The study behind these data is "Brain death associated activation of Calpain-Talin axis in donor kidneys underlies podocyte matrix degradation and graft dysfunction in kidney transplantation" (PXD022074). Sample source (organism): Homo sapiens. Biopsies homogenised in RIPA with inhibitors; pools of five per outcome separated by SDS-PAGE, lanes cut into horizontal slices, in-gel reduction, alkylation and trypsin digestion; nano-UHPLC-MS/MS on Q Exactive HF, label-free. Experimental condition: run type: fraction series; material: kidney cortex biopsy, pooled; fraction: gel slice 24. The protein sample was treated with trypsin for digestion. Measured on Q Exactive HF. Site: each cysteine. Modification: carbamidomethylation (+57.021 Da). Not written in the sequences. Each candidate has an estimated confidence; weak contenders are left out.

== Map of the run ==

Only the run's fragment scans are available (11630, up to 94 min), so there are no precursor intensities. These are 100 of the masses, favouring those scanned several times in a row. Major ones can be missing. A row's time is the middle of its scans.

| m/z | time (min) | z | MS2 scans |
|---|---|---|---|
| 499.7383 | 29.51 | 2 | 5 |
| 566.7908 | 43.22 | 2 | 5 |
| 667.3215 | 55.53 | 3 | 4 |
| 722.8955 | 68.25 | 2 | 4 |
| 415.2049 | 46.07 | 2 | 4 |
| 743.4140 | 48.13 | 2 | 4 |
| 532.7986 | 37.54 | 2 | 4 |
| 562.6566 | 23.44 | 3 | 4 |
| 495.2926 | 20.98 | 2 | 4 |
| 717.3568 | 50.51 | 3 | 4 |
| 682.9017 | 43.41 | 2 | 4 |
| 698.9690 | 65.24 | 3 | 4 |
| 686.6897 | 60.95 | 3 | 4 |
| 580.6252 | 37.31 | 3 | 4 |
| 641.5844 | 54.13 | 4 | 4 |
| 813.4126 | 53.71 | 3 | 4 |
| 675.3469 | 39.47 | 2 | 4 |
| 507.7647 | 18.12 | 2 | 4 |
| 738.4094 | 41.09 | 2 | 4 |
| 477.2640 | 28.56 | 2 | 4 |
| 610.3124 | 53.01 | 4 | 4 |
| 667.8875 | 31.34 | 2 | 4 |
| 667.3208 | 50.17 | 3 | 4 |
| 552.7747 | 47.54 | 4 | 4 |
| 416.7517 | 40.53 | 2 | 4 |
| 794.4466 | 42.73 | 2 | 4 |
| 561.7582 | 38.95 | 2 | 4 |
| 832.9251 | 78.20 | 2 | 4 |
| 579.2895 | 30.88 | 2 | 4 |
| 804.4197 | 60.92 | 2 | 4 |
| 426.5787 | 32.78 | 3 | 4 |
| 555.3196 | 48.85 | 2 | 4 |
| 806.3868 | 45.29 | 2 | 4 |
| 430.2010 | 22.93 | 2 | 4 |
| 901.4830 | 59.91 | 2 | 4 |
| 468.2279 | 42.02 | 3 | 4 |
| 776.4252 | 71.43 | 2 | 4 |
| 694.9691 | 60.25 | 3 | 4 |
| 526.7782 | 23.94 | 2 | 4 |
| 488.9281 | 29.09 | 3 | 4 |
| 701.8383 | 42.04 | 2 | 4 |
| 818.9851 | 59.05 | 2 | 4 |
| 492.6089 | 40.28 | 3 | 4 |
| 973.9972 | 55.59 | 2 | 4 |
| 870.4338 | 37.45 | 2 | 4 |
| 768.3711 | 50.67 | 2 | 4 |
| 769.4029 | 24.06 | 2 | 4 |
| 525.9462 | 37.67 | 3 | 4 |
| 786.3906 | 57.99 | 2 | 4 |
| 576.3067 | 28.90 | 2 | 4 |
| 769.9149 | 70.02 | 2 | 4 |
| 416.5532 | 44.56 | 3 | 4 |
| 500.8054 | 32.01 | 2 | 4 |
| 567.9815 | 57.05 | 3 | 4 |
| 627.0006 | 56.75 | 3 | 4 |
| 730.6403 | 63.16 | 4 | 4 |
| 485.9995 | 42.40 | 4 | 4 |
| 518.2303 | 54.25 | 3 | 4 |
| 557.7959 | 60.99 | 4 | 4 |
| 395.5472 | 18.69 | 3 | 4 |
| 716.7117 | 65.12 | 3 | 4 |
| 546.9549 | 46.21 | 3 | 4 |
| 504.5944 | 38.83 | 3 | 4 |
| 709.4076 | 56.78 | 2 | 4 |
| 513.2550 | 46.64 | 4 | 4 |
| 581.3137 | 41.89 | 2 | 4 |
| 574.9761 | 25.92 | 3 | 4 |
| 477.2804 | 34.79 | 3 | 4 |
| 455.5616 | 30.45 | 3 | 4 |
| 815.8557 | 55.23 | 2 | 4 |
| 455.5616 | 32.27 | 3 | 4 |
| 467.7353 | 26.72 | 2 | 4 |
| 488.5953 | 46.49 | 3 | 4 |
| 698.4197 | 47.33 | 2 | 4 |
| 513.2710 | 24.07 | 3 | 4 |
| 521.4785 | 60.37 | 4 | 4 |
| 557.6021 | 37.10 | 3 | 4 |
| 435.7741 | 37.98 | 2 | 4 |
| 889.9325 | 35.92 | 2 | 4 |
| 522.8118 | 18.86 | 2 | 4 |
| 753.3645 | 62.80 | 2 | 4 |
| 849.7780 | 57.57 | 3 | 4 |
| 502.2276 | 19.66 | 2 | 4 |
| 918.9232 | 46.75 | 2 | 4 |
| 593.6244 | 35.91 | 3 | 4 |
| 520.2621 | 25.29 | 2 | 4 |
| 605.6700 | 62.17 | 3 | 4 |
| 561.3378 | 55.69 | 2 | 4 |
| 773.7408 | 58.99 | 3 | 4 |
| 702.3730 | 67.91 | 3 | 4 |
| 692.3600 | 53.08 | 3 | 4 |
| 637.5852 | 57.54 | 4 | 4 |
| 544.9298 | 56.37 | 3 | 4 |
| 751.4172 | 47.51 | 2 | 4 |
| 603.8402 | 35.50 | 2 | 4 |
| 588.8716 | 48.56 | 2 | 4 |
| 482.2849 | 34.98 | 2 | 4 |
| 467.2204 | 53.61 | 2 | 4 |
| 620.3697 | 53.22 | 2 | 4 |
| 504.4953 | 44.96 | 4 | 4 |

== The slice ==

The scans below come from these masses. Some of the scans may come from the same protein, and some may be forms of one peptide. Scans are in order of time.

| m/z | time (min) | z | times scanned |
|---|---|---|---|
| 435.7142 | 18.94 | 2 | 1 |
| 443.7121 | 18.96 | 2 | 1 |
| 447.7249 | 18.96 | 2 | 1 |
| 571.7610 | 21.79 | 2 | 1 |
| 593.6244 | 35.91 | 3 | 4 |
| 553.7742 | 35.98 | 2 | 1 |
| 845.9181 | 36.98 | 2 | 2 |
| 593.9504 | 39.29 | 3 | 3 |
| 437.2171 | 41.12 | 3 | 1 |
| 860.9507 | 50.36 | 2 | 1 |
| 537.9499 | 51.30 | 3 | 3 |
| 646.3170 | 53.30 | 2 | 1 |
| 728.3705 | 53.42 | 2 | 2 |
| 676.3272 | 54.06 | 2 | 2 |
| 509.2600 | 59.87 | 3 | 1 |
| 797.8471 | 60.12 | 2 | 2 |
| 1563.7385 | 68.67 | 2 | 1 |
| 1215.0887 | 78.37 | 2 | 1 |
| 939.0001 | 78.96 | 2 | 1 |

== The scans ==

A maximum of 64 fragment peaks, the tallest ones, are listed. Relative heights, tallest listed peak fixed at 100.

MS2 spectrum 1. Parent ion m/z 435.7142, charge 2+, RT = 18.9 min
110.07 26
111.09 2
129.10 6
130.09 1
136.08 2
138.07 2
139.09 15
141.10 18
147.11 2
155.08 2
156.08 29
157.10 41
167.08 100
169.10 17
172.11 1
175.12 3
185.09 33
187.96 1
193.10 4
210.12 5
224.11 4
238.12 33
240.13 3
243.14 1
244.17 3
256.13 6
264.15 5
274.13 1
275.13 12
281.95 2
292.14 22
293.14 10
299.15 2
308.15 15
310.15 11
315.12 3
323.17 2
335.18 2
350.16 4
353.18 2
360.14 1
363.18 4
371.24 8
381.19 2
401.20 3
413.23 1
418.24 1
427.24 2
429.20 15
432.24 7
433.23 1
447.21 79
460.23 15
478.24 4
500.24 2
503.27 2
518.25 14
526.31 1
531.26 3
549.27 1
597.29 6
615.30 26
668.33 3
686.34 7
Proposed peptides:
  [+26.0157]-ASAPAPGHH (0.90)
Protein: ATP synthase F(0) complex subunit j, mitochondrial (ATP5MJ, P56378)
Annotated peaks:
110.07 → immonium H
138.07 → y1-H2O
141.10 → internal-AP-CO
155.08 → internal-PG
156.08 → y1
157.10 → a2
167.08 → b2-H2O
169.10 → internal-AP
185.09 → b2
224.11 → y4²⁺
238.12 → b3-H2O
240.13 → internal-APA
256.13 → b3
275.13 → y2-H2O
292.14 → internal-PGH
293.14 → y2
308.15 → y6²⁺
323.17 → internal-PAPG
350.16 → y3
353.18 → b4
363.18 → internal-APGH
429.20 → y4-H2O
447.21 → y4
460.23 → internal-PAPGH
518.25 → y5
615.30 → y6
686.34 → y7

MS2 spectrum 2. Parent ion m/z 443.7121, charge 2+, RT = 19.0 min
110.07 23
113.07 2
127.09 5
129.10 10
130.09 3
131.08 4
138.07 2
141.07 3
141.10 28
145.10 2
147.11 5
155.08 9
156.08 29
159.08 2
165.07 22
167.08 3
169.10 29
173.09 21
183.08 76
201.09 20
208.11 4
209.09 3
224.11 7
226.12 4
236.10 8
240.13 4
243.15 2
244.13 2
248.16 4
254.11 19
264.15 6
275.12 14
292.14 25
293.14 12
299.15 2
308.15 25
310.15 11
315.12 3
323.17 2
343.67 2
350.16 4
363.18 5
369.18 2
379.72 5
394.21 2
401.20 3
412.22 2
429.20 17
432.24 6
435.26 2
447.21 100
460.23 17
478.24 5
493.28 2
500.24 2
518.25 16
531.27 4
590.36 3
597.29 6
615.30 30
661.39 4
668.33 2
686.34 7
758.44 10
Against scan 1, the neutral mass is about 16.00 Da heavier. Recurring here: that scan's y2, y3, y4, y4²⁺, y5, y6, y6²⁺ and y7. Moved by the same mass: that scan's b2 to 201.09, b4 to 369.18.
Proposed peptides:
  [+42.0106]-ASAPAPGHH (0.90)
Protein: ATP synthase F(0) complex subunit j, mitochondrial (ATP5MJ, P56378)
Annotated peaks:
110.07 → immonium H
127.09 → internal-PG-CO
131.08 → internal-SA-CO
138.07 → y1-H2O
141.07 → internal-SA-H2O
141.10 → internal-AP-CO
155.08 → internal-PG
156.08 → y1
159.08 → internal-SA
169.10 → internal-AP
173.09 → a2
183.08 → b2-H2O
201.09 → b2
224.11 → y4²⁺
226.12 → internal-APG
240.13 → internal-APA
244.13 → a3
254.11 → b3-H2O
275.12 → y2-H2O
292.14 → internal-PGH
293.14 → y2
308.15 → y6²⁺
323.17 → internal-PAPG
343.67 → y7²⁺
350.16 → y3
363.18 → internal-APGH
369.18 → b4
429.20 → y4-H2O
447.21 → y4
460.23 → internal-PAPGH
518.25 → y5
615.30 → y6
686.34 → y7

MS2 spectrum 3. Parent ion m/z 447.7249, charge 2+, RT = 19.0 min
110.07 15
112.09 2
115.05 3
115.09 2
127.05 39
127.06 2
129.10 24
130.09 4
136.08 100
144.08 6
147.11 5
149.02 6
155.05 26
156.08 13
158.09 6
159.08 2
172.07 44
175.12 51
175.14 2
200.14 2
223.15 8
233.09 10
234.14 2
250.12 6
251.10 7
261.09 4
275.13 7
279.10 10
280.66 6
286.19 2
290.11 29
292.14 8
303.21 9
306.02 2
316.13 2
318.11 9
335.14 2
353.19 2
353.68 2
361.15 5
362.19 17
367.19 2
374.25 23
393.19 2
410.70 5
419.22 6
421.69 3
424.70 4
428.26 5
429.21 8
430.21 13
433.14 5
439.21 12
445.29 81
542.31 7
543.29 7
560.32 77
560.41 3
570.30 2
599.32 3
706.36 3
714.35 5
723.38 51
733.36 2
Proposed peptides:
  GNYDAAKR (0.99)
Protein: Serum amyloid A-2 protein (SAA2, P0DJI9) (or a close relative)
Annotated peaks:
112.09 → immonium R-NH3
136.08 → immonium Y
144.08 → a2
155.05 → b2-NH3
158.09 → y1-NH3
172.07 → b2
175.12 → y1
200.14 → internal-AK
223.15 → y4²⁺
251.10 → internal-YD-CO
279.10 → internal-YD
280.66 → y5²⁺
286.19 → y2-NH3
303.21 → y2
318.11 → b3-NH3
335.14 → b3
353.19 → y6-H2O²⁺
353.68 → y6-NH3²⁺
362.19 → y6²⁺
374.25 → y3
410.70 → y7-NH3²⁺
419.22 → y7²⁺
428.26 → y4-NH3
433.14 → b4-NH3
439.21 → prec-NH3²⁺
445.29 → y4
542.31 → y5-H2O
543.29 → y5-NH3
560.32 → y5
706.36 → y6-NH3
723.38 → y6

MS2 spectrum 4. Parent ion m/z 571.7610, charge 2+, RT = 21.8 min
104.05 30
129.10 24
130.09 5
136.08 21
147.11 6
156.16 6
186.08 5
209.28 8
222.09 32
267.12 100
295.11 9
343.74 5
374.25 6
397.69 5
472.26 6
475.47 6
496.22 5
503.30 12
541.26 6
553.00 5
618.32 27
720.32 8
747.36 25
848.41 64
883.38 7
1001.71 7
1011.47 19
Proposed peptides:
  MYTEDEARK (0.99)
Protein: Acylphosphatase-2 (ACYP2, P14621)
Annotated peaks:
104.05 → immonium M
129.10 → y1-H2O
130.09 → y1-NH3
136.08 → immonium Y
147.11 → y1
267.12 → a2
295.11 → b2
374.25 → y3
503.30 → y4
618.32 → y5
747.36 → y6
848.41 → y7
1011.47 → y8

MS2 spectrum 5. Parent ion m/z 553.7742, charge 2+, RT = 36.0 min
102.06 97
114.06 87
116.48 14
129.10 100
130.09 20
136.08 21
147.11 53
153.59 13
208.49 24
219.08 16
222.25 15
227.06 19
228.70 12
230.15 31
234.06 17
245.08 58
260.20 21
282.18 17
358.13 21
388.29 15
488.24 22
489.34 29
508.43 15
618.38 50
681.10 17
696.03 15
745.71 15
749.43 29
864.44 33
Proposed peptides:
  [+42.0106]-AEDMETKIK (0.99)
Protein: Cytochrome c oxidase subunit 6B1 (COX6B1, P14854)
Annotated peaks:
102.06 → immonium E
114.06 → b1
129.10 → y1-H2O
130.09 → y1-NH3
147.11 → y1
227.06 → internal-ED-H2O
230.15 → internal-TK
245.08 → internal-ED
260.20 → y2
358.13 → b3
388.29 → y3
488.24 → y8-H2O²⁺
489.34 → y4
618.38 → y5
749.43 → y6
864.44 → y7

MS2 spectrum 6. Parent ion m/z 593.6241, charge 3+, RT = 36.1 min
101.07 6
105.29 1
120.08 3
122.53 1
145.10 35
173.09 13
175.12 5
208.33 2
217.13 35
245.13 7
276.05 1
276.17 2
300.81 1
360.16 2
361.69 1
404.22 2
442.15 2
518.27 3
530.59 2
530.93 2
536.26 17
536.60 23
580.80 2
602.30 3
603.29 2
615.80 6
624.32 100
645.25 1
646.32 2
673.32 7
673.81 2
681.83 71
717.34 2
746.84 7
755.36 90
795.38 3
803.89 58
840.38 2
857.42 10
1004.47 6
Proposed peptides:
  TAPFDSRFPNQNQTR (0.99)
Protein: Cytochrome c oxidase subunit 6B1 (COX6B1, P14854)
Annotated peaks:
101.07 → immonium Q
120.08 → immonium F
145.10 → a2
173.09 → b2
175.12 → y1
217.13 → internal-PF-CO
245.13 → internal-PF
276.17 → y2
360.16 → internal-PFD
404.22 → y3
518.27 → y4
536.26 → y13³⁺
536.60 → y13³⁺ iso1
580.80 → y9²⁺
615.80 → y10-NH3²⁺
624.32 → y10²⁺
646.32 → y5
673.32 → y11-NH3²⁺
681.83 → y11²⁺
746.84 → y12-NH3²⁺
755.36 → y12²⁺
795.38 → y13-NH3²⁺
803.89 → y13²⁺
857.42 → y7

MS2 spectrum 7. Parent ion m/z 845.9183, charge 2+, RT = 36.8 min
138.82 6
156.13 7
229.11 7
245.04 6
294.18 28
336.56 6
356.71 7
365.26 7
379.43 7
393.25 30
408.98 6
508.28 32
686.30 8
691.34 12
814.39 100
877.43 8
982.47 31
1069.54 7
Proposed peptides:
  [+26.0157]-PGLVDSNPAPPESQEK (0.40)
  another sequence or form (0.60)
Protein: Cytochrome c oxidase copper chaperone (COX17, Q14061), if the peptide is right
Annotated peaks:
294.18 → b3
365.26 → a4
393.25 → b4
508.28 → b5
691.34 → b7-H2O
814.39 → y7
877.43 → b9
982.47 → y9

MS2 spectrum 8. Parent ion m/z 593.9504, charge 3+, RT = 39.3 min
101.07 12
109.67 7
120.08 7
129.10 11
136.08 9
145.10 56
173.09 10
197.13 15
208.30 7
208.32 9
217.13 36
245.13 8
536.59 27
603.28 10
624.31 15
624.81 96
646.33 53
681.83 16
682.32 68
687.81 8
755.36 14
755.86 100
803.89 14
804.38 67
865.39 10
Against scan 6, the neutral mass is about 0.98 Da heavier. Shared peaks include that scan's b2 and y5. Moved by the same mass, divided by the ion's charge: scan 6's y10²⁺ to 624.81, y11²⁺ to 682.32, y12²⁺ to 755.86, y13²⁺ to 804.38, y13³⁺ to 536.59.
Proposed peptides:
  TAPFDSRFPN[+0.9840]QNQTR (0.85)
  another sequence or form (0.15)
Protein: Cytochrome c oxidase subunit 6B1 (COX6B1, P14854)
Annotated peaks:
101.07 → immonium Q
120.08 → immonium F
145.10 → a2
173.09 → b2
217.13 → internal-PF-CO
245.13 → internal-PF
536.59 → y13³⁺
624.81 → y10²⁺
646.33 → y5
682.32 → y11²⁺
755.86 → y12²⁺
804.38 → y13²⁺

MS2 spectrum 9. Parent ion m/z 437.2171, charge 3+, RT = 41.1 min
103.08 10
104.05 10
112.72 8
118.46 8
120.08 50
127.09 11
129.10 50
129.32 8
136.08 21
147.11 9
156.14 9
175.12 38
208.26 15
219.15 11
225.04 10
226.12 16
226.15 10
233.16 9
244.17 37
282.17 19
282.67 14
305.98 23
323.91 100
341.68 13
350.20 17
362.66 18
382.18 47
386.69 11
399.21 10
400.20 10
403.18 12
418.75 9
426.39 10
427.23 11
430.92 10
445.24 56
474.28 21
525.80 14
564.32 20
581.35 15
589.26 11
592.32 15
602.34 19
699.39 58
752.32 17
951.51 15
Proposed peptides:
  MDRWYLGGSPK (0.99)
Protein: Isoform 2 of Sodium/potassium-transporting ATPase subunit gamma (FXYD2, P54710-2)
Annotated peaks:
104.05 → immonium M
129.10 → y1-H2O
136.08 → immonium Y
147.11 → y1
226.15 → y2-H2O
244.17 → y2
403.18 → b3
427.23 → y5-H2O
445.24 → y5
589.26 → b4
752.32 → b5

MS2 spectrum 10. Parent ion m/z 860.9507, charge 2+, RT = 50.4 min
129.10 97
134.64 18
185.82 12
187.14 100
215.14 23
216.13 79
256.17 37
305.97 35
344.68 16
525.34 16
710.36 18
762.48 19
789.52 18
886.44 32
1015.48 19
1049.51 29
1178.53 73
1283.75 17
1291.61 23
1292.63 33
Proposed peptides:
  TISKLEYSNFSIRY (0.90)
Protein: Acylphosphatase-2 (ACYP2, P14621)
Annotated peaks:
187.14 → a2
215.14 → b2
216.13 → internal-SK
525.34 → b5-H2O
710.36 → y11²⁺
886.44 → y7
1049.51 → y8
1178.53 → y9
1291.61 → y10

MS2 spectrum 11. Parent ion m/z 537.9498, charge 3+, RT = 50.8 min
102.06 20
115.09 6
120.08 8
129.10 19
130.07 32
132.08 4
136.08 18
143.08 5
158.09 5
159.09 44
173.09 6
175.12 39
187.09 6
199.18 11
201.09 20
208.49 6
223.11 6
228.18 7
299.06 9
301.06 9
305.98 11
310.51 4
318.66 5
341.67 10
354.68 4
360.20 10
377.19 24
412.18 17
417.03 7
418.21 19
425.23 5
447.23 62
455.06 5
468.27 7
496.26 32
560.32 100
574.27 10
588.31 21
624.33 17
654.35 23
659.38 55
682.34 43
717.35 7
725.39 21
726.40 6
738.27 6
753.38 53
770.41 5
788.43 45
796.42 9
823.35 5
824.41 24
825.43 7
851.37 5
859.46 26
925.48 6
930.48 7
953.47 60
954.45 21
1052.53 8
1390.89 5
Proposed peptides:
  RGPGGAWAAEVISNAR (0.99)
Protein: Serum amyloid A-2 protein (SAA2, P0DJI9)
Annotated peaks:
102.06 → immonium E
115.09 → internal-AA-CO
143.08 → internal-AA
158.09 → y1-NH3
159.09 → immonium W
173.09 → internal-AE-CO
175.12 → y1
201.09 → internal-AE
341.67 → b7²⁺
360.20 → y3
377.19 → b8²⁺
425.23 → b5
447.23 → y4
468.27 → a6
496.26 → b6
560.32 → y5
654.35 → a7
659.38 → y6
682.34 → b7
725.39 → a8
753.38 → b8
770.41 → y7-H2O
788.43 → y7
796.42 → a9
824.41 → b9
859.46 → y8
953.47 → b10
1052.53 → b11

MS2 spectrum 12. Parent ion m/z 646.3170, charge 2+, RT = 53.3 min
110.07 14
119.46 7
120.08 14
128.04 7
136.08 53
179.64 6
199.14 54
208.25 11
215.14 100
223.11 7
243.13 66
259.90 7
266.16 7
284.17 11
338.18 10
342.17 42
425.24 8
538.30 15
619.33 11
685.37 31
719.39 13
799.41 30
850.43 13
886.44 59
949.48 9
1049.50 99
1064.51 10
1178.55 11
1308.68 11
Relative to scan 10, this peptide measures about 429.27 Da lighter. Recurring here: that scan's y7, y8 and y9.
Proposed peptides:
  LEYSNFSIRY (0.99)
Protein: Acylphosphatase-2 (ACYP2, P14621)
Annotated peaks:
120.08 → immonium F
136.08 → immonium Y
215.14 → a2
243.13 → b2
338.18 → y2
538.30 → y4
685.37 → y5
799.41 → y6
886.44 → y7
1049.50 → y8
1178.55 → y9

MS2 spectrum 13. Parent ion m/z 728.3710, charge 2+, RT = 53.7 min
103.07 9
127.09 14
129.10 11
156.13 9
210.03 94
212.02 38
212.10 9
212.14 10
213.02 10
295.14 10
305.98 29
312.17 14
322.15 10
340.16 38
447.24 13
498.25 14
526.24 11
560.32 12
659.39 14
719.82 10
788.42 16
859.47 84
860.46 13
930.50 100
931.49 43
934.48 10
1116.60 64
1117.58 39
Compared with scan 11, this peptide measures about 156.10 Da lighter. Recurring here: scan 11's y4, y5, y6, y7 and y8. Moved by the same mass: scan 11's b6 to 340.16 (b5 here), b7 to 526.24 (b6 here).
Proposed peptides:
  GPGGAWAAEVISNAR (0.99)
Protein: Serum amyloid A-2 protein (SAA2, P0DJI9)
Annotated peaks:
127.09 → a2
212.10 → b3
312.17 → a5
322.15 → b5-H2O
340.16 → b5
447.24 → y4
498.25 → a6
526.24 → b6
560.32 → y5
659.39 → y6
788.42 → y7
859.47 → y8
930.50 → y9
1116.60 → y10

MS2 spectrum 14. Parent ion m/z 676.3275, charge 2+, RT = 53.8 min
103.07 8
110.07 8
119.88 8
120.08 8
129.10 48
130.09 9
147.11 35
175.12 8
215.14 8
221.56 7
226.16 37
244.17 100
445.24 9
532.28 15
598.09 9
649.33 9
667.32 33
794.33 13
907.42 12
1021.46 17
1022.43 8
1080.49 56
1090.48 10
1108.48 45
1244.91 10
Relative to scan 9, this peptide measures about 42.01 Da heavier. The peaks in common include scan 9's y1, y2 and y5. Moved by the same mass: scan 9's b5 to 794.33.
Proposed peptides:
  [+42.0106]-MDRWYLGGSPK (0.99)
Protein: Isoform 2 of Sodium/potassium-transporting ATPase subunit gamma (FXYD2, P54710-2)
Annotated peaks:
129.10 → y1-H2O
130.09 → y1-NH3
147.11 → y1
226.16 → y2-H2O
244.17 → y2
445.24 → y5
532.28 → y9²⁺
667.32 → prec-H2O²⁺
794.33 → b5
907.42 → b6
1021.46 → b8
1080.49 → a9
1090.48 → b9-H2O
1108.48 → b9

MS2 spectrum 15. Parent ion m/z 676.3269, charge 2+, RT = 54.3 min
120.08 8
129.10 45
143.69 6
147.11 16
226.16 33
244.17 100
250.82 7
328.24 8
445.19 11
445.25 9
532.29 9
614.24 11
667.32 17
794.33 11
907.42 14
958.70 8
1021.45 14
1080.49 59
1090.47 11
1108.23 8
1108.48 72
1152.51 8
The same precursor as scan 14 and at about the same time. Recurring here: that scan's b5, b6, b8, b9, y1, y2, y5 and y9²⁺.
Proposed peptides:
  [+42.0106]-MDRWYLGGSPK (0.99)
Protein: Isoform 2 of Sodium/potassium-transporting ATPase subunit gamma (FXYD2, P54710-2)
Annotated peaks:
129.10 → y1-H2O
147.11 → y1
226.16 → y2-H2O
244.17 → y2
445.19 → b3
445.25 → y5
532.29 → y9²⁺
614.24 → b4-NH3
667.32 → prec-H2O²⁺
794.33 → b5
907.42 → b6
1021.45 → b8
1080.49 → a9
1090.47 → b9-H2O
1108.48 → b9

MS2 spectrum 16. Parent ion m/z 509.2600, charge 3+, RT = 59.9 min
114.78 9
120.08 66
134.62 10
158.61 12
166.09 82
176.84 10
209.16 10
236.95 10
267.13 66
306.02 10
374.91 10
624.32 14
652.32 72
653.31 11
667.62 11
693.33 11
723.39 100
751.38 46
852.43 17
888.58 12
Proposed peptides: not identified

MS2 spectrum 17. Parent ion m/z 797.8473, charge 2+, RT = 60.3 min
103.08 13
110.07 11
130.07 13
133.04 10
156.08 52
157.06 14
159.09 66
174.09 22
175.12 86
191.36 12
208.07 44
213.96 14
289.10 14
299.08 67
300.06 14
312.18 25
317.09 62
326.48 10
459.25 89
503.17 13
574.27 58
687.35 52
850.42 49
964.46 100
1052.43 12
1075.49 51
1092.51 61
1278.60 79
Proposed peptides:
  [+42.0106]-NCWQNYLDFHR (0.90)
Protein: Cytochrome c oxidase subunit 6B1 (COX6B1, P14854)
Annotated peaks:
110.07 → immonium H
133.04 → immonium C(cam)
157.06 → b1
159.09 → immonium W
175.12 → y1
289.10 → a2
299.08 → b2-H2O
300.06 → b2-NH3
312.18 → y2
317.09 → b2
459.25 → y3
503.17 → b3
574.27 → y4
687.35 → y5
850.42 → y6
964.46 → y7
1075.49 → y8-NH3
1092.51 → y8
1278.60 → y9

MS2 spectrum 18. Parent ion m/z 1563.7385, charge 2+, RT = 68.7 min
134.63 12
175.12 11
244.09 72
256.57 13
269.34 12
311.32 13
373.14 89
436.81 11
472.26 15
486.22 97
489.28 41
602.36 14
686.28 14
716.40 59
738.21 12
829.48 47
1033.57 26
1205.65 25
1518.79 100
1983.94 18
Proposed peptides:
  NEELVSMNVQGDYEPTDATGFININSLR (0.90)
Protein: Argininosuccinate synthase (ASS1, P00966)
Annotated peaks:
175.12 → y1
244.09 → b2
373.14 → b3
472.26 → y4-NH3
486.22 → b4
489.28 → y4
602.36 → y5
716.40 → y6
829.48 → y7
1033.57 → y9
1205.65 → y11
1518.79 → y14

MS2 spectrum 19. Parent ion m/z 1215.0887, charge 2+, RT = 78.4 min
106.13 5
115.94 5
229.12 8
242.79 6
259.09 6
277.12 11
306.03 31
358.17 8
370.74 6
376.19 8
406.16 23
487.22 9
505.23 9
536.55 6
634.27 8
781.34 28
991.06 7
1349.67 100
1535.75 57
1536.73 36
Proposed peptides:
  EFVEEFIWPAIQSSALYEDR (0.90)
Protein: Argininosuccinate synthase (ASS1, P00966)
Annotated peaks:
229.12 → internal-VE
259.09 → internal-EE
277.12 → b2
376.19 → b3
406.16 → internal-EEF
487.22 → b4-H2O
505.23 → b4
634.27 → b5
781.34 → b6
1349.67 → y12
1535.75 → y13

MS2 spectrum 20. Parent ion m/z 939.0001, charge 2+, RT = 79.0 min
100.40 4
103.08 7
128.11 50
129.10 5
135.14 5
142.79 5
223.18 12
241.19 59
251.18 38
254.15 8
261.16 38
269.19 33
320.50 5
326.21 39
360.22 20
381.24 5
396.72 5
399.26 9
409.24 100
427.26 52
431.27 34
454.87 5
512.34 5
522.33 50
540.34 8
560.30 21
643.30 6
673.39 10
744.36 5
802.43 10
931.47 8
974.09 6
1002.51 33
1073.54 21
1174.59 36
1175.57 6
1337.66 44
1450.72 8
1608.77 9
Proposed peptides:
  [+42.0106]-LLGTIYTAAEEIEAVGGK (0.90)
Protein: Hydroxysteroid dehydrogenase-like protein 2 (HSDL2, Q6YN16)
Annotated peaks:
128.11 → a1
129.10 → y1-H2O
241.19 → a2
251.18 → b2-H2O
261.16 → y3
269.19 → b2
326.21 → b3
360.22 → y4
399.26 → a4
409.24 → b4-H2O
427.26 → b4
431.27 → y5
512.34 → a5
522.33 → b5-H2O
540.34 → b5
560.30 → y6
673.39 → y7
802.43 → y8
931.47 → y9
1002.51 → y10
1073.54 → y11
1174.59 → y12
1337.66 → y13
1450.72 → y14

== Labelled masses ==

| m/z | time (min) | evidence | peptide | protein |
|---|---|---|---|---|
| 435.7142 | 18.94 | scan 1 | [+26.0157]-ASAPAPGHH | ATP5MJ |
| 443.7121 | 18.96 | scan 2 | [+42.0106]-ASAPAPGHH | ATP5MJ |
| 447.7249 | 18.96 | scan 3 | GNYDAAKR | SAA2 (or a close relative) |
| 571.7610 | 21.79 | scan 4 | MYTEDEARK | ACYP2 |
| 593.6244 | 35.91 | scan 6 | TAPFDSRFPNQNQTR | COX6B1 |
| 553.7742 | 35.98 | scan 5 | [+42.0106]-AEDMETKIK | COX6B1 |
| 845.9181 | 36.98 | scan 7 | [+26.0157]-PGLVDSNPAPPESQEK (only a guess) | COX17, if the peptide is right |
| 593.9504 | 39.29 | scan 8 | TAPFDSRFPN[+0.9840]QNQTR | COX6B1 |
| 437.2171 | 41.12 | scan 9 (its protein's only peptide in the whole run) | MDRWYLGGSPK | FXYD2 (rests on one peptide) |
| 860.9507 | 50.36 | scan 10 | TISKLEYSNFSIRY | ACYP2 |
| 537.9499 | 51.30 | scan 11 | RGPGGAWAAEVISNAR | SAA2 |
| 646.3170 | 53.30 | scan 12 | LEYSNFSIRY | ACYP2 |
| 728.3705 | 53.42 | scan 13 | GPGGAWAAEVISNAR | SAA2 |
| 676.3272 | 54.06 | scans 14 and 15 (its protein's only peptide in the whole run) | [+42.0106]-MDRWYLGGSPK | FXYD2 (rests on one peptide) |
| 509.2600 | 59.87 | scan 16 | unknown | - |
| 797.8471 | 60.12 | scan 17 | [+42.0106]-NCWQNYLDFHR | COX6B1 |
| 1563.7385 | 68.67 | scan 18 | NEELVSMNVQGDYEPTDATGFININSLR | ASS1 |
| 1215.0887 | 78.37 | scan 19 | EFVEEFIWPAIQSSALYEDR | ASS1 |
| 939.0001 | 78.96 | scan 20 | [+42.0106]-LLGTIYTAAEEIEAVGGK | HSDL2 |

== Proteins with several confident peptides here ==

- Scans 3, 11 and 13: 3 peptides of Serum amyloid A-2 protein (SAA2, P0DJI9). These scans cover residues 58-80 of its 122 residues. 1 of the peptides could also come from a close relative.
- Scans 4, 10 and 12: 3 peptides of Acylphosphatase-2 (ACYP2, P14621). These scans cover residues 25-33 and 86-99 of its 99 residues.
- Scans 5, 6, 8 and 17: 3 peptides of Cytochrome c oxidase subunit 6B1 (COX6B1, P14854). These scans cover residues 2-10 and 14-39 of its 86 residues.
- Scans 18 and 19: 2 peptides of Argininosuccinate synthase (ASS1, P00966). These scans cover residues 67-86 and 371-398 of its 412 residues.